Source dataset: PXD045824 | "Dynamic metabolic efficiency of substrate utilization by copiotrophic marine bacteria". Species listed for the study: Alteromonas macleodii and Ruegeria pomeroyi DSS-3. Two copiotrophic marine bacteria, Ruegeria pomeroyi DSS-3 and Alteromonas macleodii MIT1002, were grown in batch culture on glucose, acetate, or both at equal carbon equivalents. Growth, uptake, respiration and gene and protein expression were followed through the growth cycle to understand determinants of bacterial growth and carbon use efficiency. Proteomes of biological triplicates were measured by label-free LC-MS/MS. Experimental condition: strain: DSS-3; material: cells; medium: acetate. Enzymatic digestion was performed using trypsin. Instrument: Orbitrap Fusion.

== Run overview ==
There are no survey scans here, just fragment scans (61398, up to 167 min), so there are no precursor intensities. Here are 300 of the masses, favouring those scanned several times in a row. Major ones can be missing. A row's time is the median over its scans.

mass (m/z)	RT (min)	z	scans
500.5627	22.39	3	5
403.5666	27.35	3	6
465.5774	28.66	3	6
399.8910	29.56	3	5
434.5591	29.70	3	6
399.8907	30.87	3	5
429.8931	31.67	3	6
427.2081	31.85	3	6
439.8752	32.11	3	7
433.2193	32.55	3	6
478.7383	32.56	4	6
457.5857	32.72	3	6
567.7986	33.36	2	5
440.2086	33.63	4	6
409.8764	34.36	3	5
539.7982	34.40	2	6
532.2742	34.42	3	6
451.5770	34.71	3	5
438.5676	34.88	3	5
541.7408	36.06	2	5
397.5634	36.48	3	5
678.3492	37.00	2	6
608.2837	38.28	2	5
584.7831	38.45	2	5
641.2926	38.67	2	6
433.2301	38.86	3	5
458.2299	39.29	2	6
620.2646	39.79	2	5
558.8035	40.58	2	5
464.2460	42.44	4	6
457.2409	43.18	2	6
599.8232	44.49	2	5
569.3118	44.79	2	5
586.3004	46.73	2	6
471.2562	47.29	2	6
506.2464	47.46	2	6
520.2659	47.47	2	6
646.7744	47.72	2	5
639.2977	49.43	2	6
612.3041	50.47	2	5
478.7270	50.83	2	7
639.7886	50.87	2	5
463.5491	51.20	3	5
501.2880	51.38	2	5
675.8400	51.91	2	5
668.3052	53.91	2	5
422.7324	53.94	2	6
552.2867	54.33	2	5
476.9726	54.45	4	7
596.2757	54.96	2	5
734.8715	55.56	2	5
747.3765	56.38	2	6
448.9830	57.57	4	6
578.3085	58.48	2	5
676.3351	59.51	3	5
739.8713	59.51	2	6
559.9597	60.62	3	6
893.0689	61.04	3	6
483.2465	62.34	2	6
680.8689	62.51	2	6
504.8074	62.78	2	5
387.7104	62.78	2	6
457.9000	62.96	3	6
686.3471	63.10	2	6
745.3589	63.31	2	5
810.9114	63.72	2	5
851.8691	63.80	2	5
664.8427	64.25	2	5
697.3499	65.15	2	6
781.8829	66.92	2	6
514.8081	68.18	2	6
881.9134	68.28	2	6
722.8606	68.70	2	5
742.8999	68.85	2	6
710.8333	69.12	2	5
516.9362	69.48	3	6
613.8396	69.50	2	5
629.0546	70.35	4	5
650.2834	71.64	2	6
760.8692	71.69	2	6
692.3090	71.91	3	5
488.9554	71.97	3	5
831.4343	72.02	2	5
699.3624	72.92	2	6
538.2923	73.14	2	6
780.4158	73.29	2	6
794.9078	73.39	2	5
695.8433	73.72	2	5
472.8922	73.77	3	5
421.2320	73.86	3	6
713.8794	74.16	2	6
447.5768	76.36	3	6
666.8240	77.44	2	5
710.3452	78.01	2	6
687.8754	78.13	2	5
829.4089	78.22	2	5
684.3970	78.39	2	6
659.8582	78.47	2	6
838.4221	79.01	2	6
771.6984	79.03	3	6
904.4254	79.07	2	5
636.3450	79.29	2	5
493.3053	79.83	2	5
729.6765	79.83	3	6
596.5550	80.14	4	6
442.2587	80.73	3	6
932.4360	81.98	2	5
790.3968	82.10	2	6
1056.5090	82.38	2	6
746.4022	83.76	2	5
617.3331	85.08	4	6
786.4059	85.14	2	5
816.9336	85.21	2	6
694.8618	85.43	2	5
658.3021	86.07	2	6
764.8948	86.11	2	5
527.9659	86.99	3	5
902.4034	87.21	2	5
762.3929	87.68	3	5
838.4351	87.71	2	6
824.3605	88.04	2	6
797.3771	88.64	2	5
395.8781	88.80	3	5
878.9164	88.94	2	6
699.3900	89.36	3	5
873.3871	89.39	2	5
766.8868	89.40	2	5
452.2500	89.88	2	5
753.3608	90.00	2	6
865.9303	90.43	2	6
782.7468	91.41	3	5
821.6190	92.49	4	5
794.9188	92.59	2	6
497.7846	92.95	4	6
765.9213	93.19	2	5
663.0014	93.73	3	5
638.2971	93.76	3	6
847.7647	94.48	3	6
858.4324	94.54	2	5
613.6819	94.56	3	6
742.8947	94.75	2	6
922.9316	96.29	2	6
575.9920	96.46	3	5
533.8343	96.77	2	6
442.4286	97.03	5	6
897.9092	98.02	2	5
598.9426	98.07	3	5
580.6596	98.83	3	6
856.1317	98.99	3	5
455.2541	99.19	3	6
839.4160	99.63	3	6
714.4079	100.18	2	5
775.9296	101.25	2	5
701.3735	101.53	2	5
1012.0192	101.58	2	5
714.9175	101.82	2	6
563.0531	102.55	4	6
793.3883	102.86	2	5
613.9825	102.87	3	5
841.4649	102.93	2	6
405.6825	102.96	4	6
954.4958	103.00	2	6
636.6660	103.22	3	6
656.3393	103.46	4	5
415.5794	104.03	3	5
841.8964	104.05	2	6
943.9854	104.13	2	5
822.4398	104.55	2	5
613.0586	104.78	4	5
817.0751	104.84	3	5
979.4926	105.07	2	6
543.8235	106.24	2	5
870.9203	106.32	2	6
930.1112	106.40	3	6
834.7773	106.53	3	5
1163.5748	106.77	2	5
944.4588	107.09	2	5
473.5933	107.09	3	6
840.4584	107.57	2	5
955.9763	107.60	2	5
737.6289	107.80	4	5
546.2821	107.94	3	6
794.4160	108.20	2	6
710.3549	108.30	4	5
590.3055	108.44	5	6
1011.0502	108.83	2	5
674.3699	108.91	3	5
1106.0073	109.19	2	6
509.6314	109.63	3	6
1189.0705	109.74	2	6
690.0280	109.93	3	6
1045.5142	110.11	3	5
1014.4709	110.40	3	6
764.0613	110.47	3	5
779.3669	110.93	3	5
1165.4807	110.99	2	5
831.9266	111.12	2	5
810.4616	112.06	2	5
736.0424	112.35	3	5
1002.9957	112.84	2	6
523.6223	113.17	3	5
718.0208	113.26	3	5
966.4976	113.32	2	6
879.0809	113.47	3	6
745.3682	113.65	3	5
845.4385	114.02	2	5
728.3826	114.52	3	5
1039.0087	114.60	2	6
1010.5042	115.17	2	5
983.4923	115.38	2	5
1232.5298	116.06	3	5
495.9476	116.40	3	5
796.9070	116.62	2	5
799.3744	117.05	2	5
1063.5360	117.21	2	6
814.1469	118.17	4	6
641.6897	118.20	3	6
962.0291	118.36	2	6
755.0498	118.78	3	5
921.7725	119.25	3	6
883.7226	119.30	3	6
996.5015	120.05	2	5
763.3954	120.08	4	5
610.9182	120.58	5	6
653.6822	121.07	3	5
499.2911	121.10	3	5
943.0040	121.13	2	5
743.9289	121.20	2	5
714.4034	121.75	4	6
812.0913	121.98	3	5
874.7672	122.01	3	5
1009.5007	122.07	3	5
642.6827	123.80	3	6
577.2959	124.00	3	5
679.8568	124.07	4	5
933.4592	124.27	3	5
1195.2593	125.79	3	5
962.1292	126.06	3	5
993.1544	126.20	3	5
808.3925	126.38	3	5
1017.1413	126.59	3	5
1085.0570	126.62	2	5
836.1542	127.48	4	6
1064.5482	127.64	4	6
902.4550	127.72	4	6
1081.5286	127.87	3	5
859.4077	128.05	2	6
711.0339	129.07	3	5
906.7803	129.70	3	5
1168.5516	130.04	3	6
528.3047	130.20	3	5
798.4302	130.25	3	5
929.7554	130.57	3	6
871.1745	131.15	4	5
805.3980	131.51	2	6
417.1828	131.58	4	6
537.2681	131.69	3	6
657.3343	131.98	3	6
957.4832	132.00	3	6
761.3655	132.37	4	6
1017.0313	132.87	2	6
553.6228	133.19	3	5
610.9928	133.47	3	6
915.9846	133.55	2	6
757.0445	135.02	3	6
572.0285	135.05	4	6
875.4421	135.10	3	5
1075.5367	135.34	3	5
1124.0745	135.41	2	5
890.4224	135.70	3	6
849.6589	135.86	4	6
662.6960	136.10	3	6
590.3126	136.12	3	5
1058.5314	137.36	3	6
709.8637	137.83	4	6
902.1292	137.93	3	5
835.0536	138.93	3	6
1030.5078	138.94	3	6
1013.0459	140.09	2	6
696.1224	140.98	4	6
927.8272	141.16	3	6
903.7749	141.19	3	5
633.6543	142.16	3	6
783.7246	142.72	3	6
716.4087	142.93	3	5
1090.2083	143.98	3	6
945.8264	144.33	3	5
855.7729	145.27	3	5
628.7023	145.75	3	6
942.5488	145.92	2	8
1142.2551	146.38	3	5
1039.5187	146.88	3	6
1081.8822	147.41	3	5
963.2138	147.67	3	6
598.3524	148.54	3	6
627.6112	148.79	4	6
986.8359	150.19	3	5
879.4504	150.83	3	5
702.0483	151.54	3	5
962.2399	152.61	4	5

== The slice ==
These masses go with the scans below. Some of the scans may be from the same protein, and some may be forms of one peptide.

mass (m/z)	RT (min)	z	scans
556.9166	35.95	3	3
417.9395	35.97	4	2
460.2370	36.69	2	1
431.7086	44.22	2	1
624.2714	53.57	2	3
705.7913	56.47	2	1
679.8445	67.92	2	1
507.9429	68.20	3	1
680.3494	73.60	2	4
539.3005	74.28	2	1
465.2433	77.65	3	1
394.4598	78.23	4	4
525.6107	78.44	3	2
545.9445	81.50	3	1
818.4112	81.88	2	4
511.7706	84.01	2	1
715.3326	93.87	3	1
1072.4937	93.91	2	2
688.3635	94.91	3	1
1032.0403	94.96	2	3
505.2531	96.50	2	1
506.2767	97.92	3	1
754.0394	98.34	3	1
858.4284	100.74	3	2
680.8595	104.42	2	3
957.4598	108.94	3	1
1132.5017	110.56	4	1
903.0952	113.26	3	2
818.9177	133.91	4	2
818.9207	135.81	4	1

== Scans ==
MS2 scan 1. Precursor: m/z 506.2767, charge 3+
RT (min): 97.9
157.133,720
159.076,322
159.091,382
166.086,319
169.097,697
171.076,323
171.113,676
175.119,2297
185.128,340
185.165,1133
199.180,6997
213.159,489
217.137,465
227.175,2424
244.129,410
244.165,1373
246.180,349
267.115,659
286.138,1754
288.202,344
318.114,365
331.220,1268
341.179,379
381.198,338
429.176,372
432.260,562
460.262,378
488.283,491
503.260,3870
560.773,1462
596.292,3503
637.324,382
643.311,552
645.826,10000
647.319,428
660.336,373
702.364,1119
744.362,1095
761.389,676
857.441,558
Likeliest peptide: LIVADMLTAEERR
Probability: 99%
From: Metallopeptidase, family M24 (SPO2857, Q5LPJ1)
Fragment ions: 175.119 -> y1 +R, 331.220 -> y2 +R, 460.262 -> y3 +E, 660.336 -> y5 +AE, 761.389 -> y6 +T, 381.198 -> y6++, 503.260 -> y8++ +ML, 560.773 -> y9++ +D, 596.292 -> y10++ +A, 645.826 -> y11++ +V, 702.364 -> y12++ +I, 227.175 -> b2 +LI, 643.311 -> y5-NH3, 744.362 -> y6-NH3, 857.441 -> y7-NH3, 199.180 -> a2, 171.113 -> int VA, 185.165 -> int IV-CO, 213.159 -> int IV, 286.138 -> int VAD, 318.114 -> int ADM

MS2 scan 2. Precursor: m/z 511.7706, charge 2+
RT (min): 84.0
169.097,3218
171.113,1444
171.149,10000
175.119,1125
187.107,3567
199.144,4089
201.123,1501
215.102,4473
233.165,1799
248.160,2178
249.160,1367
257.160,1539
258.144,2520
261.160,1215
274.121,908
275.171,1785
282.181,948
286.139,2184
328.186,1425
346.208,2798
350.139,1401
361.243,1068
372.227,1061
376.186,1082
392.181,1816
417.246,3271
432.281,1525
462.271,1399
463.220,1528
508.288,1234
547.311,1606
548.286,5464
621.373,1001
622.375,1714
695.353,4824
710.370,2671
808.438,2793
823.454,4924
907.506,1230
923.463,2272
Likeliest peptide: VDLFMAAQK
Probability: 99%
From: Metallopeptidase, family M24 (SPO2857, Q5LPJ1)
Fragment ions: 275.171 -> y2 +QK, 346.208 -> y3 +A, 417.246 -> y4 +A, 548.286 -> y5 +M, 695.353 -> y6 +F, 808.438 -> y7 +L, 923.463 -> y8 +D, 215.102 -> b2 +VD, 328.186 -> b3 +L, 257.160 -> y2-H2O, 258.144 -> y2-NH3, 187.107 -> a2, 274.121 -> int MAA, 376.186 -> int DLF
Likely interfering peptide: VVLYDALTK (2+, m/z 511.30): 199.144 -> b2, 248.160 -> y2, 361.243 -> y3, 432.281 -> y4, 547.311 -> y5, 710.370 -> y6, 823.454 -> y7

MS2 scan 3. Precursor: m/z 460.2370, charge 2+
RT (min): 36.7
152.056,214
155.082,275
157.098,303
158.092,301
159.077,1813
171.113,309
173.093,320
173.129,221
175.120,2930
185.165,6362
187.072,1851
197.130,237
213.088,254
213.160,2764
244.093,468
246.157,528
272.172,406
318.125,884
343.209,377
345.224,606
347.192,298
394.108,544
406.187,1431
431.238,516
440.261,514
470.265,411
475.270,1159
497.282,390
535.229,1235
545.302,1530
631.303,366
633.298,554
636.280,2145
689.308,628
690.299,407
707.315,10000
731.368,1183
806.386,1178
Likeliest peptide: LVATEAC[Carbamidomethyl]R
Probability: 99%
From: Phosphatase, Ppx/GppA family (SPO1859, Q5LSA9)
Fragment ions: 175.120 -> y1 +R, 406.187 -> y3 +AC[Carbamidomethyl], 535.229 -> y4 +E, 636.280 -> y5 +T, 707.315 -> y6 +A, 806.386 -> y7 +V, 213.160 -> b2 +LV, 158.092 -> y1-NH3, 318.125 -> y2-NH3, 689.308 -> y6-H2O, 185.165 -> a2, 155.082 -> int AT-H2O, 171.113 -> int VA, 173.093 -> int AT
Likely interfering peptide: DAGEAEGIR (2+, m/z 459.22): 187.072 -> b2, 244.093 -> b3, 345.224 -> y3, 545.302 -> y5, 731.368 -> y7

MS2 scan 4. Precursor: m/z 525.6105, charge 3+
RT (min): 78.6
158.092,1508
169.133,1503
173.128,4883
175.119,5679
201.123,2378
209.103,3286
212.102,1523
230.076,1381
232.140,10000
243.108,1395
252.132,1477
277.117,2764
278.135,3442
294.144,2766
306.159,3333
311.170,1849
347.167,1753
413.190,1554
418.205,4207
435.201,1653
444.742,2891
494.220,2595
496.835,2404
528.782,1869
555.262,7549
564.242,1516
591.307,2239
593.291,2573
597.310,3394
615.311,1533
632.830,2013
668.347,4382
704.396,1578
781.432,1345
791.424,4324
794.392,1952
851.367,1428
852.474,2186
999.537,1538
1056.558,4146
Likeliest peptide: NPVAHGFAILHADGR
Probability: 99%
From: Metallopeptidase, family M24 (SPO2857, Q5LPJ1)
Fragment ions: 175.119 -> y1 +R, 232.140 -> y2 +G, 347.167 -> y3 +D, 418.205 -> y4 +A, 555.262 -> y5 +H, 278.135 -> y5++, 668.347 -> y6 +L, 781.432 -> y7 +I, 852.474 -> y8 +A, 999.537 -> y9 +F, 1056.558 -> y10 +G, 528.782 -> y10++, 597.310 -> y11++ +H, 632.830 -> y12++ +A, 212.102 -> b2 +NP, 311.170 -> b3 +V, 794.392 -> b8, 158.092 -> y1-NH3, 294.144 -> b3-NH3, 209.103 -> int AH, 413.190 -> int AHGF

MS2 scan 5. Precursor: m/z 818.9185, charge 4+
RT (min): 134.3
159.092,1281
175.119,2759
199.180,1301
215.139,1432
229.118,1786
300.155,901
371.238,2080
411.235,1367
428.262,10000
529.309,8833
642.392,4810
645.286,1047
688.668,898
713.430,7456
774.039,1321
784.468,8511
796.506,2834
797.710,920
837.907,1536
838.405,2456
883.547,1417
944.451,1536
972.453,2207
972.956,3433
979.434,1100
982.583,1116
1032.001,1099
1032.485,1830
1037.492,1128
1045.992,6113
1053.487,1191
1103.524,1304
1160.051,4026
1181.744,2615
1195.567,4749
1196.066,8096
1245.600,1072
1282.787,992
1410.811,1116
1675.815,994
Likeliest peptide: LTGLGDHLDASVTQHEPDGFLDAVAALTGPVR
Probability: 90%
From: Metallopeptidase, family M24 (SPO2857, Q5LPJ1)
Fragment ions: 175.119 -> y1 +R, 371.238 -> y3 +PV, 428.262 -> y4 +G, 529.309 -> y5 +T, 642.392 -> y6 +L, 713.430 -> y7 +A, 784.468 -> y8 +A, 215.139 -> b2 +LT, 837.907 -> b16++, 972.453 -> b19++ +PDG, 1045.992 -> b20++ +F, 1160.051 -> b22++ +LD, 1195.567 -> b23++ +A, 411.235 -> y4-NH3, 229.118 -> int LD, 300.155 -> int LDA, 645.286 -> int PDGFLD, 838.405 -> b16++ iso1, 972.956 -> b19++ iso1, 1196.066 -> b23++ iso1

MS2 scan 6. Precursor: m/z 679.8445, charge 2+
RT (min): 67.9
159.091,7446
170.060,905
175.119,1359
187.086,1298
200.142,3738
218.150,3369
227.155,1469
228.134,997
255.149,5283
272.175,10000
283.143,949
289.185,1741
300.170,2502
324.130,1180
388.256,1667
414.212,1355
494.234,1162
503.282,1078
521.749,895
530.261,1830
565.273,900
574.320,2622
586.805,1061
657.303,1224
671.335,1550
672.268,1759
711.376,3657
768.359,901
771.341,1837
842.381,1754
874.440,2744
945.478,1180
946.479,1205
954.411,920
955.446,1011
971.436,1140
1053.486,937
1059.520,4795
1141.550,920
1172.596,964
Likeliest peptide: WLNAYHADVAAK
Probability: 99%
From: Metallopeptidase, family M24 (SPO2857, Q5LPJ1)
Fragment ions: 218.150 -> y2 +AK, 289.185 -> y3 +A, 388.256 -> y4 +V, 503.282 -> y5 +D, 574.320 -> y6 +A, 711.376 -> y7 +H, 874.440 -> y8 +Y, 945.478 -> y9 +A, 1059.520 -> y10 +N, 530.261 -> y10++, 1172.596 -> y11 +L, 586.805 -> y11++, 300.170 -> b2 +WL, 414.212 -> b3 +N, 971.436 -> b8, 1141.550 -> b10 +VA, 521.749 -> y10-NH3++, 954.411 -> b8-NH3, 1053.486 -> b9-NH3, 272.175 -> a2, 671.335 -> prec-NH3++, 228.134 -> int LN, 324.130 -> int HAD, 159.091 -> imm(W), 946.479 -> y9 iso1

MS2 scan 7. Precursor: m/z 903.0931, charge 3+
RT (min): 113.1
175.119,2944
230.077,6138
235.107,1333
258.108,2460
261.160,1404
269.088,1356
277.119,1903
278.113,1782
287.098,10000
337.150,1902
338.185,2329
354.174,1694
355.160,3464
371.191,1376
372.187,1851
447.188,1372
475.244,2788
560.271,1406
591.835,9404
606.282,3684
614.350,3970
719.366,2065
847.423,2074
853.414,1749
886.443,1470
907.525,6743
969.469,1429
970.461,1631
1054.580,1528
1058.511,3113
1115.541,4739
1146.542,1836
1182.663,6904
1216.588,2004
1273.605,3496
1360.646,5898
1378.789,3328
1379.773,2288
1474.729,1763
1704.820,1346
Likeliest peptide: DNGLQEISFETISGTGPNGAIMHYR
Probability: 99%
From: Metallopeptidase, family M24 (SPO2857, Q5LPJ1)
Fragment ions: 175.119 -> y1 +R, 338.185 -> y2 +Y, 475.244 -> y3 +H, 606.282 -> y4 +M, 719.366 -> y5 +I, 847.423 -> y7 +GA, 1058.511 -> y9 +PN, 1115.541 -> y10 +G, 1216.588 -> y11 +T, 1273.605 -> y12 +G, 1360.646 -> y13 +S, 969.469 -> y18++, 230.077 -> b2 +DN, 287.098 -> b3 +G, 269.088 -> b3-H2O, 235.107 -> int SF, 258.108 -> int QE, 277.119 -> int FE, 371.191 -> int LQE

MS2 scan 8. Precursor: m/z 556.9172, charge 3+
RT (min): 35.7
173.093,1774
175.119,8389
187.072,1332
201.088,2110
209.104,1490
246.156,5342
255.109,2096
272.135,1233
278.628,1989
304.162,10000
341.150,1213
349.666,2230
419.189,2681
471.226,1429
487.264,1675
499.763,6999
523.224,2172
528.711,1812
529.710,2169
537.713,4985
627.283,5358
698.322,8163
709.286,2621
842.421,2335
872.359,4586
Likeliest peptide: ADAHQGEYVAAHDER
Probability: 99%
From: Metallopeptidase, family M24 (SPO2857, Q5LPJ1)
Fragment ions: 175.119 -> y1 +R, 304.162 -> y2 +E, 419.189 -> y3 +D, 278.628 -> y4++ +H, 627.283 -> y5 +A, 698.322 -> y6 +A, 349.666 -> y6++, 187.072 -> b2 +AD, 523.224 -> b5 +AHQ, 709.286 -> b7 +GE, 872.359 -> b8 +Y, 341.150 -> y6-NH3++, 209.104 -> int AH

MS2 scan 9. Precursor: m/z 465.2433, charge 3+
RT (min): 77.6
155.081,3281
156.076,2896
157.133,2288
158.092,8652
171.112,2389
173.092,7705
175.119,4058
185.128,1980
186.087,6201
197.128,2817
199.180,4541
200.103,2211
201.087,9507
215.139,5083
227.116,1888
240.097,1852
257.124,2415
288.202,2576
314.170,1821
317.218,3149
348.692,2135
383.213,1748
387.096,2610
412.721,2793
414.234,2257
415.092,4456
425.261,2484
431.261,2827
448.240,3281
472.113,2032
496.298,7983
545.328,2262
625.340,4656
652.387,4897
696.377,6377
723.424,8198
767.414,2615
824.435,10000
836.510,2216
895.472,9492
Likeliest peptide: NAAEIAGAAEAHLR
Probability: 99%
From: Metallopeptidase, family M24 (SPO2857, Q5LPJ1)
Fragment ions: 175.119 -> y1 +R, 288.202 -> y2 +L, 425.261 -> y3 +H, 496.298 -> y4 +A, 625.340 -> y5 +E, 696.377 -> y6 +A, 348.692 -> y6++, 767.414 -> y7 +A, 824.435 -> y8 +G, 412.721 -> y8++, 895.472 -> y9 +A, 448.240 -> y9++, 186.087 -> b2 +NA, 257.124 -> b3 +A, 240.097 -> b3-NH3, 158.092 -> a2, 157.133 -> int IA-CO, 185.128 -> int IA, 200.103 -> int AGA, 314.170 -> int AEI
Likely interfering peptide: AEESAAIAGVLHAR (3+, m/z 465.58): 201.087 -> b2, 383.213 -> y3, 652.387 -> y6, 723.424 -> y7, 836.510 -> y8

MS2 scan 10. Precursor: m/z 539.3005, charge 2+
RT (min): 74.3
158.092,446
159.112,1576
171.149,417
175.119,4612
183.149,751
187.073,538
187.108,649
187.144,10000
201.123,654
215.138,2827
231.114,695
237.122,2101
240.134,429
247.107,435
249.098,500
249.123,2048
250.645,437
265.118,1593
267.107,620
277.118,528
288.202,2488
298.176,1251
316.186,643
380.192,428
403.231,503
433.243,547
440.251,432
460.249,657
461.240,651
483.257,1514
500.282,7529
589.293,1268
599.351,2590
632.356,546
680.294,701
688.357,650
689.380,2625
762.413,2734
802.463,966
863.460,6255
Likeliest peptide: TLTYVPIDR
Probability: 99%
From: Metallopeptidase, family M24 (SPO2857, Q5LPJ1)
Fragment ions: 175.119 -> y1 +R, 403.231 -> y3 +ID, 500.282 -> y4 +P, 250.645 -> y4++, 599.351 -> y5 +V, 762.413 -> y6 +Y, 863.460 -> y7 +T, 215.138 -> b2 +TL, 316.186 -> b3 +T, 158.092 -> y1-NH3, 483.257 -> y4-NH3, 298.176 -> b3-H2O, 461.240 -> b4-H2O, 187.144 -> a2, 237.122 -> int TY-CO, 247.107 -> int TY-H2O, 265.118 -> int TY

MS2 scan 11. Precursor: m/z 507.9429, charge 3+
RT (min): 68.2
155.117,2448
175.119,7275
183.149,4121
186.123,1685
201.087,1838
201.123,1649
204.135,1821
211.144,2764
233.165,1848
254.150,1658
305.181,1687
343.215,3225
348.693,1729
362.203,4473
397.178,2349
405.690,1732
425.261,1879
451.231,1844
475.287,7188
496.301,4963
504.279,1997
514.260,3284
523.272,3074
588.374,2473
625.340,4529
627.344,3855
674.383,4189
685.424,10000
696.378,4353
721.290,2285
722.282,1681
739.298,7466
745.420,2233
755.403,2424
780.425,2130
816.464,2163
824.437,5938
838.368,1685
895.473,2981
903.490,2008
Against scan 9, the neutral mass is about 128.10 Da heavier. Recurring here: that scan's y1, y3, y4, y5, y6, y6++, y8 and y9.
Likeliest peptide: KNAAEIAGAAEAHLR
Probability: 99%
From: Metallopeptidase, family M24 (SPO2857, Q5LPJ1)
Fragment ions: 175.119 -> y1 +R, 425.261 -> y3 +HL, 496.301 -> y4 +A, 625.340 -> y5 +E, 696.378 -> y6 +A, 348.693 -> y6++, 824.437 -> y8 +GA, 895.473 -> y9 +A, 514.260 -> b5, 627.344 -> b6 +I, 755.403 -> b8 +AG, 451.231 -> int EAHL
Likely interfering peptide: VDGHTDNVPLLGTGK (3+, m/z 508.27): 204.135 -> y2, 305.181 -> y3, 362.203 -> y4, 475.287 -> y5, 588.374 -> y6, 685.424 -> y7, 739.298 -> b7, 838.368 -> b8

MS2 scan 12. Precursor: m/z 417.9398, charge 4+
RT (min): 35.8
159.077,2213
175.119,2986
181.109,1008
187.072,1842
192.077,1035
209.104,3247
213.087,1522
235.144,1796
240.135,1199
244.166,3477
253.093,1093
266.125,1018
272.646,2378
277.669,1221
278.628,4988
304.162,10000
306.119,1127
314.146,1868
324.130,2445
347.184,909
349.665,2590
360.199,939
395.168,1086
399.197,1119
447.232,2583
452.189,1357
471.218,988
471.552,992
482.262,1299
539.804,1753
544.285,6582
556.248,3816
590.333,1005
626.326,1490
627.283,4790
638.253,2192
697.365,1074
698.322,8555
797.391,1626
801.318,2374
Same neutral mass as scan 8, in a different charge state and at about the same time. The peaks in common include that scan's b2, y1, y2, y4++, y5, y6 and y6++.
Likeliest peptide: ADAHQGEYVAAHDER
Probability: 99%
From: Metallopeptidase, family M24 (SPO2857, Q5LPJ1)
Fragment ions: 175.119 -> y1 +R, 304.162 -> y2 +E, 556.248 -> y4 +HD, 278.628 -> y4++, 627.283 -> y5 +A, 314.146 -> y5++, 698.322 -> y6 +A, 349.665 -> y6++, 797.391 -> y7 +V, 399.197 -> y7++, 471.218 -> y12+++, 187.072 -> b2 +AD, 395.168 -> b4 +AH, 159.077 -> a2, 181.109 -> int AH-CO, 209.104 -> int AH, 253.093 -> int HD, 266.125 -> int HQ, 324.130 -> int DAH, 452.189 -> int DAHQ, 471.552 -> y12+++ iso1

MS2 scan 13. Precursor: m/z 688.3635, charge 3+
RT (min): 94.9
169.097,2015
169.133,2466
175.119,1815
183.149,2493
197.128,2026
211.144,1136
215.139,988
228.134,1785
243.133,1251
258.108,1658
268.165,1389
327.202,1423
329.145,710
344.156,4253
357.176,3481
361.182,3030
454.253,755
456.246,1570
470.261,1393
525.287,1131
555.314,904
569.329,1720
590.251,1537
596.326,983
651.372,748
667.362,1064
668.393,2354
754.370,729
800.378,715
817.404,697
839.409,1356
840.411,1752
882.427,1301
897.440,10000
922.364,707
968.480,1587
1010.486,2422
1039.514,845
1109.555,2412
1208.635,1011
Likeliest peptide: IENLVVVQEAAPLPGGDGER
Probability: 99%
From: Metallopeptidase, family M24 (SPO2857, Q5LPJ1)
Fragment ions: 175.119 -> y1 +R, 361.182 -> y3 +GE, 590.251 -> y6 +GGD, 344.156 -> y7++ +P, 897.440 -> y9 +PL, 968.480 -> y10 +A, 1039.514 -> y11 +A, 243.133 -> b2 +IE, 357.176 -> b3 +N, 470.261 -> b4 +L, 569.329 -> b5 +V, 668.393 -> b6 +V, 651.372 -> b6-NH3, 215.139 -> a2, 183.149 -> int PL-CO, 211.144 -> int PL, 228.134 -> int NL, 258.108 -> int QE, 327.202 -> int NLV, 329.145 -> int QEA, 456.246 -> int ENLV
Likely interfering peptide: APVVQQMVWYR (2+, m/z 688.86): 169.097 -> b2, 268.165 -> b3, 754.370 -> y5, 882.427 -> y6, 1010.486 -> y7, 1109.555 -> y8

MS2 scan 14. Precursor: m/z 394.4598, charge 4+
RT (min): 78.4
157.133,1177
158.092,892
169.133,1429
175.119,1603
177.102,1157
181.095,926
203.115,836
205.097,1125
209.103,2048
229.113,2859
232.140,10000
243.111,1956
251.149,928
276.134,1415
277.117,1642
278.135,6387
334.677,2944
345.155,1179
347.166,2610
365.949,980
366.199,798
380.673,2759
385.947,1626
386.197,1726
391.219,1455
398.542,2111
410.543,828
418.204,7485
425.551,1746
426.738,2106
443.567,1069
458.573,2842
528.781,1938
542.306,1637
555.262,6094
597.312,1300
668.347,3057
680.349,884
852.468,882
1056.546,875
The same neutral mass as scan 4, at another charge and at about the same time. Recurring here: that scan's y3, y4, y5, y5++, y6, y8, y10++ and y11++.
Likeliest peptide: NPVAHGFAILHADGR
Probability: 99%
From: Metallopeptidase, family M24 (SPO2857, Q5LPJ1)
Fragment ions: 175.119 -> y1 +R, 232.140 -> y2 +G, 347.166 -> y3 +D, 418.204 -> y4 +A, 555.262 -> y5 +H, 278.135 -> y5++, 668.347 -> y6 +L, 334.677 -> y6++, 391.219 -> y7++ +I, 852.468 -> y8 +A, 426.738 -> y8++, 528.781 -> y10++ +GF, 597.312 -> y11++ +H, 398.542 -> y11+++, 365.949 -> y14++++ +PVA, 158.092 -> y1-NH3, 177.102 -> int GF-CO, 205.097 -> int GF, 209.103 -> int AH, 251.149 -> int LH, 276.134 -> int GFA, 366.199 -> y14++++ iso1

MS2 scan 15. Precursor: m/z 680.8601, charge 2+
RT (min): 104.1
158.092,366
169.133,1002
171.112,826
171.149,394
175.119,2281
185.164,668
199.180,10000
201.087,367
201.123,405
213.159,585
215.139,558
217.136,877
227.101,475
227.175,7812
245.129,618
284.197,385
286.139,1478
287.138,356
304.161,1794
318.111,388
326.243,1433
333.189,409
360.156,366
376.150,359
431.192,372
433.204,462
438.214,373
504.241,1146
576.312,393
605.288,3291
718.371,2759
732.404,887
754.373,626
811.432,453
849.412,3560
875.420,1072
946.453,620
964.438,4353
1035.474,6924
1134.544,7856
Relative to scan 1, the neutral mass is about 156.10 Da lighter. Recurring here: scan 1's b2 and y1. Moved by the same mass: scan 1's y3 to 304.161 (y2 here), y5 to 504.241 (y4 here), y6 to 605.288 (y5 here).
Likeliest peptide: LIVADMLTAEER
Probability: 99%
From: Metallopeptidase, family M24 (SPO2857, Q5LPJ1)
Fragment ions: 175.119 -> y1 +R, 304.161 -> y2 +E, 433.204 -> y3 +E, 504.241 -> y4 +A, 605.288 -> y5 +T, 718.371 -> y6 +L, 849.412 -> y7 +M, 964.438 -> y8 +D, 1035.474 -> y9 +A, 1134.544 -> y10 +V, 227.175 -> b2 +LI, 326.243 -> b3 +V, 158.092 -> y1-NH3, 287.138 -> y2-NH3, 199.180 -> a2, 171.112 -> int VA, 185.164 -> int IV-CO, 201.087 -> int AE, 213.159 -> int IV, 215.139 -> int LT, 217.136 -> int ML-CO, 245.129 -> int ML, 284.197 -> int IVA, 286.139 -> int VAD, 318.111 -> int ADM, 360.156 -> int DML, 431.192 -> int ADML

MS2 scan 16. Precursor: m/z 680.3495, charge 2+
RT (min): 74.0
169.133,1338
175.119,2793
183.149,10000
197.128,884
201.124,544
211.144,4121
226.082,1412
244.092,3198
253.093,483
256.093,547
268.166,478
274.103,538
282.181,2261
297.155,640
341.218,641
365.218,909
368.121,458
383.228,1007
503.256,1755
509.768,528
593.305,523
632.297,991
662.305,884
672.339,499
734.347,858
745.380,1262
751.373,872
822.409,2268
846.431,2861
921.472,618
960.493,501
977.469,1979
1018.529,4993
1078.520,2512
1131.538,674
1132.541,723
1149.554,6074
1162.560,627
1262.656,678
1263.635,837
Likeliest peptide: PIATMTLEAQER
Probability: 99%
From: RNA polymerase-binding transcription factor DksA (dksA, Q5LQH9)
Fragment ions: 175.119 -> y1 +R, 503.256 -> y4 +AQE, 632.297 -> y5 +E, 745.380 -> y6 +L, 846.431 -> y7 +T, 977.469 -> y8 +M, 1078.520 -> y9 +T, 1149.554 -> y10 +A, 211.144 -> b2 +PI, 282.181 -> b3 +A, 383.228 -> b4 +T, 1131.538 -> y10-H2O, 365.218 -> b4-H2O, 183.149 -> a2, 1132.541 -> y10-H2O iso1

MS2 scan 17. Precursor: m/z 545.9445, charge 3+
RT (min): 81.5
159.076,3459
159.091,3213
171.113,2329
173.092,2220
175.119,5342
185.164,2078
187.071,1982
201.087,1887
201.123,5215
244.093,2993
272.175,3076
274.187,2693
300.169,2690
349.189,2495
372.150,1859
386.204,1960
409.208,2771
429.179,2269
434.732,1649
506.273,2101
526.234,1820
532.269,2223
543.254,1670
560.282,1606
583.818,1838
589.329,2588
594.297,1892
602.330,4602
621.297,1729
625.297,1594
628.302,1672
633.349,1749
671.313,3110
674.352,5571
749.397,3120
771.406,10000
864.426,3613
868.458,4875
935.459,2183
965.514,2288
Likeliest peptide: IWQDQPPPPMEAVK
Probability: 90%
From: Metallopeptidase, family M24 (SPO2857, Q5LPJ1)
Fragment ions: 674.352 -> y6, 771.406 -> y7 +P, 386.204 -> y7++, 868.458 -> y8 +P, 434.732 -> y8++, 965.514 -> y9 +P, 300.169 -> b2 +IW, 543.254 -> b4 +QD, 671.313 -> b5 +Q, 272.175 -> a2, 372.150 -> int QDQ, 429.179 -> int PMEA, 526.234 -> int PPMEA, 625.297 -> int PPMEAV, 159.091 -> imm(W)

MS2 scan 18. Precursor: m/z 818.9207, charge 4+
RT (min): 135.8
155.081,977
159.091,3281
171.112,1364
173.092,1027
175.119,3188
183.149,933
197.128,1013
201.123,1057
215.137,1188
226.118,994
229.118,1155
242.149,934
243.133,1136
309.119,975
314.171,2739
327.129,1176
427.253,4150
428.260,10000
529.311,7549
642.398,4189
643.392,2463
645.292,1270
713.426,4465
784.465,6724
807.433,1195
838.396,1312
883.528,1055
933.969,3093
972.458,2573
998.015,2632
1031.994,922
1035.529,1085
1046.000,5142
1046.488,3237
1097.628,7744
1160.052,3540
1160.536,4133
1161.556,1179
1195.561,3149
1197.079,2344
Same precursor as scan 5, but 2 min later. Recurring here: scan 5's b22++, b23++, y1, y4, y5, y6, y7 and y8.
Likeliest peptide: LTGLGDHLDASVTQHEPDGFLDAVAALTGPVR
Probability: 90%
From: Metallopeptidase, family M24 (SPO2857, Q5LPJ1)
Fragment ions: 175.119 -> y1 +R, 428.260 -> y4 +GPV, 529.311 -> y5 +T, 642.398 -> y6 +L, 713.426 -> y7 +A, 784.465 -> y8 +A, 883.528 -> y9 +V, 215.137 -> b2 +LT, 807.433 -> b8, 972.458 -> b19++, 1046.000 -> b20++ +F, 1160.052 -> b22++ +LD, 1195.561 -> b23++ +A, 197.128 -> b2-H2O, 155.081 -> int GP, 171.112 -> int GL, 201.123 -> int VT, 229.118 -> int LD, 242.149 -> int AVA

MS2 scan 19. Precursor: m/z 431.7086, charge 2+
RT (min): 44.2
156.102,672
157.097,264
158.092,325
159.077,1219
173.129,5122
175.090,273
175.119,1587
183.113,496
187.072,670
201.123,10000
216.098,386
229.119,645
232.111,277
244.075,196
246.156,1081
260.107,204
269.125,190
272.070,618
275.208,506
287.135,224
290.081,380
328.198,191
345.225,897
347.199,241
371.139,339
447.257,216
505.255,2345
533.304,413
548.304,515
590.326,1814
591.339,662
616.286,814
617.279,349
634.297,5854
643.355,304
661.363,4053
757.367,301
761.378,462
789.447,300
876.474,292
Likeliest peptide: DIEC[Carbamidomethyl]VAR
Probability: 99%
From: Metallopeptidase, family M24 (SPO2857, Q5LPJ1)
Fragment ions: 175.119 -> y1 +R, 246.156 -> y2 +A, 345.225 -> y3 +V, 505.255 -> y4 +C[Carbamidomethyl], 634.297 -> y5 +E, 229.119 -> b2 +DI, 158.092 -> y1-NH3, 328.198 -> y3-NH3, 616.286 -> y5-H2O, 201.123 -> a2, 232.111 -> int C[Carbamidomethyl]V-CO, 260.107 -> int C[Carbamidomethyl]V, 272.070 -> int EC[Carbamidomethyl]-H2O, 290.081 -> int EC[Carbamidomethyl]
Likely interfering peptide: DAVGASGALTGDKK (3+, m/z 430.56): 187.072 -> b2, 275.208 -> y2, 447.257 -> y4, 548.304 -> y5, 789.447 -> y8, 876.474 -> y9

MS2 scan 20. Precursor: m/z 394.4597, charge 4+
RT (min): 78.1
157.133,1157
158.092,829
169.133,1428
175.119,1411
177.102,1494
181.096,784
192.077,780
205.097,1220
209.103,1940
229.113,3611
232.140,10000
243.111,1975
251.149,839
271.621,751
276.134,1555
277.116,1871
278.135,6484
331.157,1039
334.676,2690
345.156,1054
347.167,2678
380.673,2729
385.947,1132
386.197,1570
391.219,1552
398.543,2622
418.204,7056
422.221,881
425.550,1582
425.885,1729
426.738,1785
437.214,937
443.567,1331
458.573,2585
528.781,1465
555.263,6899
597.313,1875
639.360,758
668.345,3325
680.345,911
Same neutral mass as scan 4, at another charge. Shared peaks include that scan's y2, y3, y4, y5, y5++, y6, y10++ and y11++.
Likeliest peptide: NPVAHGFAILHADGR
Probability: 99%
From: Metallopeptidase, family M24 (SPO2857, Q5LPJ1)
Fragment ions: 175.119 -> y1 +R, 232.140 -> y2 +G, 347.167 -> y3 +D, 418.204 -> y4 +A, 555.263 -> y5 +H, 278.135 -> y5++, 668.345 -> y6 +L, 334.676 -> y6++, 391.219 -> y7++ +I, 426.738 -> y8++ +A, 528.781 -> y10++ +GF, 597.313 -> y11++ +H, 398.543 -> y11+++, 422.221 -> y12+++ +A, 158.092 -> y1-NH3, 177.102 -> int GF-CO, 205.097 -> int GF, 209.103 -> int AH, 251.149 -> int LH, 276.134 -> int GFA, 437.214 -> int LHAD

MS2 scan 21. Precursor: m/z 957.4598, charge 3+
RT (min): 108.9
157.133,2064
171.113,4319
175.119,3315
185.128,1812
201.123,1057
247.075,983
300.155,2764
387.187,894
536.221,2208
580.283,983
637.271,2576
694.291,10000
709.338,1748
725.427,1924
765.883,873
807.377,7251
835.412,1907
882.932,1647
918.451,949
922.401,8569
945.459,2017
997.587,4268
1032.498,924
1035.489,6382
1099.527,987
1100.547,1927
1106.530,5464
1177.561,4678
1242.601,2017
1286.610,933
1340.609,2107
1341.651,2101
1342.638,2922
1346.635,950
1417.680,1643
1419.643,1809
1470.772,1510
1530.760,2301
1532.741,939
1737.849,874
Likeliest peptide: AVESPAPNRPDPDALYAALDLGTNSC[Carbamidomethyl]R
Probability: 99%
From: Phosphatase, Ppx/GppA family (SPO1859, Q5LSA9)
Fragment ions: 175.119 -> y1 +R, 536.221 -> y4 +NSC[Carbamidomethyl], 637.271 -> y5 +T, 694.291 -> y6 +G, 807.377 -> y7 +L, 922.401 -> y8 +D, 1035.489 -> y9 +L, 1106.530 -> y10 +A, 1177.561 -> y11 +A, 1340.609 -> y12 +Y, 1242.601 -> y23++, 171.113 -> b2 +AV, 300.155 -> b3 +E, 387.187 -> b4 +S, 1346.635 -> b13, 1417.680 -> b14 +A, 709.338 -> b14++, 1530.760 -> b15 +L, 765.883 -> b15++, 882.932 -> b17++ +YA, 918.451 -> b18++ +A, 1032.498 -> b20++ +LD, 580.283 -> y11-H2O++, 157.133 -> int AL-CO, 185.128 -> int AL

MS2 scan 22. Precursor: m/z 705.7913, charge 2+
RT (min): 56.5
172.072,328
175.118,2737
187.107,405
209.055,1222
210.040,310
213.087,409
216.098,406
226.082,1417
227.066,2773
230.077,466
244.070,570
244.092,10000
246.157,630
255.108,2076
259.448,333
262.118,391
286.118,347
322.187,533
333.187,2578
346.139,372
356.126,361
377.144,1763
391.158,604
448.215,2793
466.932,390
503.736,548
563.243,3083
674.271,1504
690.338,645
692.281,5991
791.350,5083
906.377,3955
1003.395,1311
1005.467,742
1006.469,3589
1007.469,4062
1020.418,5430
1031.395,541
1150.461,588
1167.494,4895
Likeliest peptide: DQFNDVEDDSAR
Probability: 99%
From: Phosphatase, Ppx/GppA family (SPO1859, Q5LSA9)
Fragment ions: 175.118 -> y1 +R, 246.157 -> y2 +A, 333.187 -> y3 +S, 448.215 -> y4 +D, 563.243 -> y5 +D, 692.281 -> y6 +E, 791.350 -> y7 +V, 906.377 -> y8 +D, 1020.418 -> y9 +N, 1167.494 -> y10 +F, 244.092 -> b2 +DQ, 391.158 -> b3 +F, 674.271 -> y6-H2O, 1003.395 -> y9-NH3, 1150.461 -> y10-NH3, 226.082 -> b2-H2O, 227.066 -> b2-NH3, 216.098 -> a2, 230.077 -> int ND, 262.118 -> int FN, 377.144 -> int FND

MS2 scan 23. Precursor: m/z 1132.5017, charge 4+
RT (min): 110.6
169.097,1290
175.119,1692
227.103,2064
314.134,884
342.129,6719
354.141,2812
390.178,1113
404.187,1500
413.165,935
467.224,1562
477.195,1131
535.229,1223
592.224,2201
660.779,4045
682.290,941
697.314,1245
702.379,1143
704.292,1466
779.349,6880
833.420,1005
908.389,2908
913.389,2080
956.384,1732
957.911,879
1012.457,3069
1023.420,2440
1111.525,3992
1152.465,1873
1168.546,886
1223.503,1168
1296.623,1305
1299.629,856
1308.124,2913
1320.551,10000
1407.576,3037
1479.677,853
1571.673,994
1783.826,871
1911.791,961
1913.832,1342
Likeliest peptide: SEHITETDVVGQTEGAQMKPESFLPEDYSPAEDEPFMNDR picked at isotope +1
Probability: 90%
From: RNA polymerase-binding transcription factor DksA (dksA, Q5LQH9)
Fragment ions: 175.119 -> y1 +R, 404.187 -> y3 +ND, 535.229 -> y4 +M, 682.290 -> y5 +F, 779.349 -> y6 +P, 390.178 -> y6++, 908.389 -> y7 +E, 1023.420 -> y8 +D, 1152.465 -> y9 +E, 1223.503 -> y10 +A, 1320.551 -> y11 +P, 660.779 -> y11++, 1407.576 -> y12 +S, 704.292 -> y12++, 956.384 -> y16++, 354.141 -> b3 +SEH, 467.224 -> b4 +I, 697.314 -> b6 +TE, 913.389 -> b8 +TD, 1012.457 -> b9 +V, 1111.525 -> b10 +V, 1168.546 -> b11 +G, 1913.832 -> b18, 1308.124 -> b24++, 169.097 -> int PA, 227.103 -> int PE, 314.134 -> int PES, 342.129 -> int PED, 413.165 -> int PAED, 592.224 -> int PEDYS

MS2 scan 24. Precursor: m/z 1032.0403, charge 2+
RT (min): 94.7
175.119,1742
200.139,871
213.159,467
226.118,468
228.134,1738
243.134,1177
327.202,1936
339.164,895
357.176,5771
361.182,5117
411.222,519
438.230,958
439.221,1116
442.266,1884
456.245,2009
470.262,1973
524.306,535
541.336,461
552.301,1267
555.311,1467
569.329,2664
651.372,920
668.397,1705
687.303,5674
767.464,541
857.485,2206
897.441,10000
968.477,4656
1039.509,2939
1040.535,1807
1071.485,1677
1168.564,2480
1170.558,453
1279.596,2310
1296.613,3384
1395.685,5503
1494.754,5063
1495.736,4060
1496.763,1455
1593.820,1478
The same neutral mass as scan 13, in a different charge state and at about the same time. Recurring here: that scan's b4, b5, b6, y1, y3, y9, y10 and y11.
Likeliest peptide: IENLVVVQEAAPLPGGDGER
Probability: 99%
From: Metallopeptidase, family M24 (SPO2857, Q5LPJ1)
Fragment ions: 175.119 -> y1 +R, 361.182 -> y3 +GE, 687.303 -> y7, 897.441 -> y9 +PL, 968.477 -> y10 +A, 1039.509 -> y11 +A, 1168.564 -> y12 +E, 1296.613 -> y13 +Q, 1395.685 -> y14 +V, 1494.754 -> y15 +V, 1593.820 -> y16 +V, 243.134 -> b2 +IE, 357.176 -> b3 +N, 470.262 -> b4 +L, 569.329 -> b5 +V, 668.397 -> b6 +V, 767.464 -> b7 +V, 1279.596 -> y13-NH3, 339.164 -> b3-H2O, 552.301 -> b5-NH3, 651.372 -> b6-NH3, 442.266 -> a4, 541.336 -> a5, 200.139 -> int NL-CO, 213.159 -> int LV, 228.134 -> int NL, 327.202 -> int NLV, 456.245 -> int ENLV

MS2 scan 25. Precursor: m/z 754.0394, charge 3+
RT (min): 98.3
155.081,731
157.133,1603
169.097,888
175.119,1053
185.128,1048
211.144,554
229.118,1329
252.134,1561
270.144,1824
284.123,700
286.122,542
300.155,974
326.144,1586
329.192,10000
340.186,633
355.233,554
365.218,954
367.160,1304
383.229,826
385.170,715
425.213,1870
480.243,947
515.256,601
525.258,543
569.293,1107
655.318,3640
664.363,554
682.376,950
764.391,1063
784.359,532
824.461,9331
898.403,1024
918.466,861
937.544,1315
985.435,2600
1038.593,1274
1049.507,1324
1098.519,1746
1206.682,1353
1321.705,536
Likeliest peptide: TSHVPLEPGMILSNEPGYYR
Probability: 99%
From: Metallopeptidase, family M24 (SPO2857, Q5LPJ1)
Fragment ions: 175.119 -> y1 +R, 655.318 -> y5, 784.359 -> y6 +E, 898.403 -> y7 +N, 985.435 -> y8 +S, 1098.519 -> y9 +L, 326.144 -> b3 +TSH, 425.213 -> b4 +V, 764.391 -> b7 +PLE, 918.466 -> b9 +PG, 1049.507 -> b10 +M, 525.258 -> b10++, 284.123 -> int EPG, 286.122 -> int PGM, 340.186 -> int PLE

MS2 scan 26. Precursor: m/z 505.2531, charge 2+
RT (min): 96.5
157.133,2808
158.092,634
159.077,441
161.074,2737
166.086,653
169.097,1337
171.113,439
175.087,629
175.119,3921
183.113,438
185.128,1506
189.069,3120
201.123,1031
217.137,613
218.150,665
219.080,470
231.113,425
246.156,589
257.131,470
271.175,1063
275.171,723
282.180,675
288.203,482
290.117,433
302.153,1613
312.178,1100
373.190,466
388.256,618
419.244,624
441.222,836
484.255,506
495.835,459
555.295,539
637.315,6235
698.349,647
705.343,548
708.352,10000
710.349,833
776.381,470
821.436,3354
Likeliest peptide: GMIAMSMLR
Probability: 99%
From: Metallopeptidase, family M24 (SPO2857, Q5LPJ1)
Fragment ions: 175.119 -> y1 +R, 288.203 -> y2 +L, 419.244 -> y3 +M, 637.315 -> y5 +MS, 708.352 -> y6 +A, 821.436 -> y7 +I, 189.069 -> b2 +GM, 302.153 -> b3 +I, 373.190 -> b4 +A, 158.092 -> y1-NH3, 271.175 -> y2-NH3, 161.074 -> a2, 157.133 -> int IA-CO, 185.128 -> int IA, 219.080 -> int MS, 290.117 -> int AMS

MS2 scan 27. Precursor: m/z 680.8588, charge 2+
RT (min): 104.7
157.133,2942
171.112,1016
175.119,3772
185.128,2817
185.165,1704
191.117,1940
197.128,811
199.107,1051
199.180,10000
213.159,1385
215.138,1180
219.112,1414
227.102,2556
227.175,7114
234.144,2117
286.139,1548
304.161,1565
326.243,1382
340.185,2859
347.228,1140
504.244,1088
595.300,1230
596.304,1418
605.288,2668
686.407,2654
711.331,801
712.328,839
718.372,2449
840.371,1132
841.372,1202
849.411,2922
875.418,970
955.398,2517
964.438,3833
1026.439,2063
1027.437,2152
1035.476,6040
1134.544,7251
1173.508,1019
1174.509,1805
The same precursor as scan 15. Recurring here: scan 15's y2, y4, y5, y6, y7, y8, y9 and y10.
Likeliest peptide: LIVADMLTAEER
Probability: 99%
From: Metallopeptidase, family M24 (SPO2857, Q5LPJ1)
Fragment ions: 175.119 -> y1 +R, 304.161 -> y2 +E, 504.244 -> y4 +AE, 605.288 -> y5 +T, 718.372 -> y6 +L, 849.411 -> y7 +M, 964.438 -> y8 +D, 1035.476 -> y9 +A, 1134.544 -> y10 +V, 227.175 -> b2 +LI, 326.243 -> b3 +V, 199.180 -> a2, 171.112 -> int VA, 185.165 -> int IV-CO, 197.128 -> int LT-H2O, 213.159 -> int IV, 215.138 -> int LT, 286.139 -> int VAD

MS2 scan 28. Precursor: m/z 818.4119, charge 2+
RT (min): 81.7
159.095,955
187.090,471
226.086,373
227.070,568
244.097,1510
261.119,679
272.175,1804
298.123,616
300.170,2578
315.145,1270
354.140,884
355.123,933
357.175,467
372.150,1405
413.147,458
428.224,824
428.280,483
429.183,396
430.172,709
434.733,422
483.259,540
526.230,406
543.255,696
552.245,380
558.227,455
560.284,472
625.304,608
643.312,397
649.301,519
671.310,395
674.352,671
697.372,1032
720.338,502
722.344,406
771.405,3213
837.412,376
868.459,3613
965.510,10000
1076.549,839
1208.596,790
Same neutral mass as scan 17, at another charge and at about the same time. The peaks in common include that scan's b2, b4, b5, y6, y7, y8, y8++ and y9.
Likeliest peptide: IWQDQPPPPMEAVK
Probability: 99%
From: Metallopeptidase, family M24 (SPO2857, Q5LPJ1)
Fragment ions: 674.352 -> y6, 771.405 -> y7 +P, 868.459 -> y8 +P, 434.733 -> y8++, 965.510 -> y9 +P, 483.259 -> y9++, 1208.596 -> y11 +DQ, 300.170 -> b2 +IW, 428.224 -> b3 +Q, 543.255 -> b4 +D, 671.310 -> b5 +Q, 1076.549 -> y10-NH3, 526.230 -> b4-NH3, 272.175 -> a2, 315.145 -> int WQ, 372.150 -> int QDQ, 430.172 -> int WQD, 552.245 -> int PPPME, 558.227 -> int WQDQ, 625.304 -> int PPMEAV, 649.301 -> int PPPPME

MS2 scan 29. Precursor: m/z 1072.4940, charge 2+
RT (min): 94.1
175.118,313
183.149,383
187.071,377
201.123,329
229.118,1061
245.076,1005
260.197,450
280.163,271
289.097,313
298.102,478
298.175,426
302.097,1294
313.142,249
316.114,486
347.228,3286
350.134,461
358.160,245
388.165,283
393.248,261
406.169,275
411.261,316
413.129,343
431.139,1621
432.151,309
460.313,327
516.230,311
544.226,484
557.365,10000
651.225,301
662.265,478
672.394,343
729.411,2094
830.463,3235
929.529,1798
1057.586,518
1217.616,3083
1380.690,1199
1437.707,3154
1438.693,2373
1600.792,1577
Likeliest peptide: IDEGEYGYC[Carbamidomethyl]QVTGDPISLK
Probability: 99%
From: RNA polymerase-binding transcription factor DksA (dksA, Q5LQH9)
Fragment ions: 260.197 -> y2 +LK, 347.228 -> y3 +S, 460.313 -> y4 +I, 557.365 -> y5 +P, 672.394 -> y6 +D, 729.411 -> y7 +G, 830.463 -> y8 +T, 929.529 -> y9 +V, 1057.586 -> y10 +Q, 1217.616 -> y11 +C[Carbamidomethyl], 1380.690 -> y12 +Y, 1437.707 -> y13 +G, 229.118 -> b2 +ID, 358.160 -> b3 +E, 544.226 -> b5 +GE, 201.123 -> a2, 516.230 -> a5, 187.071 -> int EG, 245.076 -> int DE, 280.163 -> int PIS-H2O, 289.097 -> int C[Carbamidomethyl]Q, 298.102 -> int EGE-H2O, 298.175 -> int PIS, 302.097 -> int DEG, 316.114 -> int EGE, 350.134 -> int GEY, 388.165 -> int C[Carbamidomethyl]QV, 411.261 -> int PISL, 431.139 -> int DEGE

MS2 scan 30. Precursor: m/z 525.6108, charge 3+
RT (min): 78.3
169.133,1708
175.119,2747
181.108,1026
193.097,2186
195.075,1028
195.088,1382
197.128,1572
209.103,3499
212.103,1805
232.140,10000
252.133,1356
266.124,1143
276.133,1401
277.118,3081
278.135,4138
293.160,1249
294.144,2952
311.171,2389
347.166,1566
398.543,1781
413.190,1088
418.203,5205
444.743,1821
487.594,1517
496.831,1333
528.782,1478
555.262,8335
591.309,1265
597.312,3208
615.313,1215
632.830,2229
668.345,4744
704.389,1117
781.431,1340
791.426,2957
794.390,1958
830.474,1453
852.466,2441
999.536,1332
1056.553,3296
Same neutral mass as scan 14, at another charge and at about the same time. Recurring here: that scan's y3, y4, y5, y5++, y6, y8, y10++ and y11++.
Likeliest peptide: NPVAHGFAILHADGR
Probability: 99%
From: Metallopeptidase, family M24 (SPO2857, Q5LPJ1)
Fragment ions: 175.119 -> y1 +R, 232.140 -> y2 +G, 347.166 -> y3 +D, 418.203 -> y4 +A, 555.262 -> y5 +H, 278.135 -> y5++, 668.345 -> y6 +L, 781.431 -> y7 +I, 852.466 -> y8 +A, 999.536 -> y9 +F, 1056.553 -> y10 +G, 528.782 -> y10++, 597.312 -> y11++ +H, 632.830 -> y12++ +A, 487.594 -> y14+++ +PV, 212.103 -> b2 +NP, 311.171 -> b3 +V, 794.390 -> b8, 195.075 -> b2-NH3, 293.160 -> b3-H2O, 294.144 -> b3-NH3, 169.133 -> int PV-CO, 181.108 -> int AH-CO, 195.088 -> int HG, 197.128 -> int PV, 209.103 -> int AH, 266.124 -> int AHG, 276.133 -> int GFA, 413.190 -> int AHGF

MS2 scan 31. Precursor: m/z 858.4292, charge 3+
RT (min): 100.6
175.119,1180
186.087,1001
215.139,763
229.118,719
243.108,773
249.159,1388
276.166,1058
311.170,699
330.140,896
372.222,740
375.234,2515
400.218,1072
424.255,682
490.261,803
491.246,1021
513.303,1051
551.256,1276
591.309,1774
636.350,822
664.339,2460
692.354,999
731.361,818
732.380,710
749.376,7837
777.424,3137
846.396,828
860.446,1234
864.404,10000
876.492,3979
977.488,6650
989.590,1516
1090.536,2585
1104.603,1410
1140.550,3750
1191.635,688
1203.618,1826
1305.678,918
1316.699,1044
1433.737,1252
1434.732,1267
Likeliest peptide: LENGHLLVLDSGGQYLDGTTDVTR
Probability: 99%
From: Metallopeptidase, family M24 (SPO2857, Q5LPJ1)
Fragment ions: 175.119 -> y1 +R, 276.166 -> y2 +T, 375.234 -> y3 +V, 490.261 -> y4 +D, 591.309 -> y5 +T, 692.354 -> y6 +T, 749.376 -> y7 +G, 864.404 -> y8 +D, 977.488 -> y9 +L, 1140.550 -> y10 +Y, 551.256 -> b5, 664.339 -> b6 +L, 777.424 -> b7 +L, 876.492 -> b8 +V, 1104.603 -> b10 +LD, 1191.635 -> b11 +S, 1305.678 -> b13 +GG, 1433.737 -> b14 +Q, 731.361 -> y7-H2O, 846.396 -> y8-H2O, 215.139 -> a2, 636.350 -> a6, 186.087 -> int GQ, 229.118 -> int LD, 243.108 -> int GGQ, 330.140 -> int SGGQ, 1434.732 -> b14 iso1
Likely interfering peptide: ASAGLLITEGAQISAEGK (2+, m/z 858.46): 400.218 -> b5, 491.246 -> y5, 513.303 -> b6, 860.446 -> y9, 1090.536 -> y11, 1203.618 -> y12, 1316.699 -> y13

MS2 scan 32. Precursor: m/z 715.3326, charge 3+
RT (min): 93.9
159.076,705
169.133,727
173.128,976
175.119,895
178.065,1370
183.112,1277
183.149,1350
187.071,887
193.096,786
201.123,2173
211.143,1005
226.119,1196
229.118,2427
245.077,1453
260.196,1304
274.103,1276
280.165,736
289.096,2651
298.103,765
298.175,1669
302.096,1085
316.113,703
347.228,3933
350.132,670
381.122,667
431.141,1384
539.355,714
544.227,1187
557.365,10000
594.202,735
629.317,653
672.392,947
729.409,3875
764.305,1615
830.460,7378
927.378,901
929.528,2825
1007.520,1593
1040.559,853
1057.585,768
Same neutral mass as scan 29, at another charge and at about the same time. Recurring here: that scan's y2, y3, y5, y6, y7, y8, y9 and y10.
Likeliest peptide: IDEGEYGYC[Carbamidomethyl]QVTGDPISLK
Probability: 99%
From: RNA polymerase-binding transcription factor DksA (dksA, Q5LQH9)
Fragment ions: 260.196 -> y2 +LK, 347.228 -> y3 +S, 557.365 -> y5 +PI, 672.392 -> y6 +D, 729.409 -> y7 +G, 830.460 -> y8 +T, 929.528 -> y9 +V, 1057.585 -> y10 +Q, 229.118 -> b2 +ID, 544.227 -> b5 +EGE, 764.305 -> b7 +YG, 927.378 -> b8 +Y, 539.355 -> y5-H2O, 1040.559 -> y10-NH3, 201.123 -> a2, 159.076 -> int TG, 183.149 -> int PI-CO, 187.071 -> int EG, 211.143 -> int PI, 245.077 -> int DE, 274.103 -> int TGD, 280.165 -> int PIS-H2O, 289.096 -> int C[Carbamidomethyl]Q, 298.103 -> int EGE-H2O, 298.175 -> int PIS, 302.096 -> int DEG, 316.113 -> int EGE, 350.132 -> int GEY, 381.122 -> int GYC[Carbamidomethyl], 431.141 -> int DEGE

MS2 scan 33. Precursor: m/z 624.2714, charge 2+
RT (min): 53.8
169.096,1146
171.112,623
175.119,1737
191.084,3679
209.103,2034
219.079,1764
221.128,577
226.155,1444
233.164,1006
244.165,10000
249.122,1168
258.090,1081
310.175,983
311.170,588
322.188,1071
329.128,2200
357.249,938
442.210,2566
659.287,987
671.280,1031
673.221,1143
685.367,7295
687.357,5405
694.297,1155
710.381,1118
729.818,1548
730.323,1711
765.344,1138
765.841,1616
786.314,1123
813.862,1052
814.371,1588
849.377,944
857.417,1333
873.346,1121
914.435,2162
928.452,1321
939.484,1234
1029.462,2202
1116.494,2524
Likeliest peptide: MSDGGDPC[Carbamidomethyl]ALPK
Probability: 99%
From: Metallopeptidase, family M24 (SPO2857, Q5LPJ1)
Fragment ions: 244.165 -> y2 +PK, 357.249 -> y3 +L, 685.367 -> y6 +PC[Carbamidomethyl]A, 857.417 -> y8 +GD, 914.435 -> y9 +G, 1029.462 -> y10 +D, 1116.494 -> y11 +S, 219.079 -> b2 +MS, 226.155 -> y2-H2O, 191.084 -> a2, 258.090 -> int PC[Carbamidomethyl], 329.128 -> int PC[Carbamidomethyl]A, 442.210 -> int PC[Carbamidomethyl]AL

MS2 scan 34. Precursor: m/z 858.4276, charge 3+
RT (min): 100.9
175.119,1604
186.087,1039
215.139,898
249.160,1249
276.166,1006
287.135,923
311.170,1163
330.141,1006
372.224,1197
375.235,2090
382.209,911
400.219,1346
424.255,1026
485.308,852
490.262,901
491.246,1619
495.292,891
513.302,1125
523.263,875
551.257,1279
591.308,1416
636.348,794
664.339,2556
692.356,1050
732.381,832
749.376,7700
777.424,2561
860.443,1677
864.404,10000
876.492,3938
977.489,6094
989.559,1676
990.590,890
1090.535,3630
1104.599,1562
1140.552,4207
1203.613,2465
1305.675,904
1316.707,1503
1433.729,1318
Same precursor as scan 31 and at about the same time. Shared peaks include scan 31's y3, y4, y5, y6, y7, y8, y9 and y10.
Likeliest peptide: LENGHLLVLDSGGQYLDGTTDVTR
Probability: 90%
From: Metallopeptidase, family M24 (SPO2857, Q5LPJ1)
Fragment ions: 175.119 -> y1 +R, 276.166 -> y2 +T, 375.235 -> y3 +V, 490.262 -> y4 +D, 591.308 -> y5 +T, 692.356 -> y6 +T, 749.376 -> y7 +G, 864.404 -> y8 +D, 977.489 -> y9 +L, 1140.552 -> y10 +Y, 551.257 -> b5, 664.339 -> b6 +L, 777.424 -> b7 +L, 876.492 -> b8 +V, 495.292 -> b9++ +L, 1104.599 -> b10 +D, 1305.675 -> b13 +SGG, 1433.729 -> b14 +Q, 215.139 -> a2, 523.263 -> a5, 636.348 -> a6, 186.087 -> int GQ, 330.141 -> int SGGQ
Likely interfering peptide: ASAGLLITEGAQISAEGK (2+, m/z 858.46): 287.135 -> b4, 400.219 -> b5, 491.246 -> y5, 513.302 -> b6, 860.443 -> y9, 1090.535 -> y11, 1203.613 -> y12, 1316.707 -> y13

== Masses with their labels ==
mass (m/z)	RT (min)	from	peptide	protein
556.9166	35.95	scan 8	ADAHQGEYVAAHDER	Metallopeptidase, family M24 (Q5LPJ1)
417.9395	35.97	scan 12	ADAHQGEYVAAHDER	Metallopeptidase, family M24 (Q5LPJ1)
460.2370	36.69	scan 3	LVATEAC[Carbamidomethyl]R	Phosphatase, Ppx/GppA family (Q5LSA9)
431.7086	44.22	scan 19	DIEC[Carbamidomethyl]VAR	Metallopeptidase, family M24 (Q5LPJ1)
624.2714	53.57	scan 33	MSDGGDPC[Carbamidomethyl]ALPK	Metallopeptidase, family M24 (Q5LPJ1)
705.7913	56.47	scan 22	DQFNDVEDDSAR	Phosphatase, Ppx/GppA family (Q5LSA9)
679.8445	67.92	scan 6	WLNAYHADVAAK	Metallopeptidase, family M24 (Q5LPJ1)
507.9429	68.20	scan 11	KNAAEIAGAAEAHLR	Metallopeptidase, family M24 (Q5LPJ1)
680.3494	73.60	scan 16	PIATMTLEAQER	dksA
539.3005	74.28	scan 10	TLTYVPIDR	Metallopeptidase, family M24 (Q5LPJ1)
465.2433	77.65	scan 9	NAAEIAGAAEAHLR	Metallopeptidase, family M24 (Q5LPJ1)
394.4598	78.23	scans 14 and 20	NPVAHGFAILHADGR	Metallopeptidase, family M24 (Q5LPJ1)
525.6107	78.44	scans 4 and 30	NPVAHGFAILHADGR	Metallopeptidase, family M24 (Q5LPJ1)
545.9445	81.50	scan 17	IWQDQPPPPMEAVK	Metallopeptidase, family M24 (Q5LPJ1)
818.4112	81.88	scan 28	IWQDQPPPPMEAVK	Metallopeptidase, family M24 (Q5LPJ1)
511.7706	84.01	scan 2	VDLFMAAQK	Metallopeptidase, family M24 (Q5LPJ1)
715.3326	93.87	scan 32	IDEGEYGYC[Carbamidomethyl]QVTGDPISLK	dksA
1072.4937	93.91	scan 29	IDEGEYGYC[Carbamidomethyl]QVTGDPISLK	dksA
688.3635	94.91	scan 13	IENLVVVQEAAPLPGGDGER	Metallopeptidase, family M24 (Q5LPJ1)
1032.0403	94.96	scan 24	IENLVVVQEAAPLPGGDGER	Metallopeptidase, family M24 (Q5LPJ1)
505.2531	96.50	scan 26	GMIAMSMLR	Metallopeptidase, family M24 (Q5LPJ1)
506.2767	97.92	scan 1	LIVADMLTAEERR	Metallopeptidase, family M24 (Q5LPJ1)
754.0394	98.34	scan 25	TSHVPLEPGMILSNEPGYYR	Metallopeptidase, family M24 (Q5LPJ1)
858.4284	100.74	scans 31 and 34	LENGHLLVLDSGGQYLDGTTDVTR	Metallopeptidase, family M24 (Q5LPJ1)
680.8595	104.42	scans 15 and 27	LIVADMLTAEER	Metallopeptidase, family M24 (Q5LPJ1)
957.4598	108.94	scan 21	AVESPAPNRPDPDALYAALDLGTNSC[Carbamidomethyl]R	Phosphatase, Ppx/GppA family (Q5LSA9)
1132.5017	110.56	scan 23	SEHITETDVVGQTEGAQMKPESFLPEDYSPAEDEPFMNDR picked at isotope +1	dksA
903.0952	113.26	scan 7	DNGLQEISFETISGTGPNGAIMHYR	Metallopeptidase, family M24 (Q5LPJ1)
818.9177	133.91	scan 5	LTGLGDHLDASVTQHEPDGFLDAVAALTGPVR	Metallopeptidase, family M24 (Q5LPJ1)
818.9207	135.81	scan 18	LTGLGDHLDASVTQHEPDGFLDAVAALTGPVR	Metallopeptidase, family M24 (Q5LPJ1)

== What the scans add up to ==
- Scans 1, 2, 4, 5, 6, 7, 8, 9, 10, 11, 12, 13, 14, 15, 17, 18, 19, 20, 24, 25, 26, 27, 28, 30, 31, 33 and 34: 18 peptides of Metallopeptidase, family M24 (SPO2857, Q5LPJ1). These scans cover residues 38-52, 153-166, 218-273, 291-302, 305-319, 355-379, 388-411, 432-440, 449-455, 489-508, 516-535, 542-550 and 552-576 of its 596 residues.
- Scans 3, 21 and 22: 3 peptides of Phosphatase, Ppx/GppA family (SPO1859, Q5LSA9). These scans cover residues 15-41, 103-110 and 220-231 of its 370 residues.
- Scans 16, 23, 29 and 32: 3 peptides of RNA polymerase-binding transcription factor DksA (dksA, Q5LQH9). These scans cover residues 2-41, 112-130 and 136-147 of its 158 residues.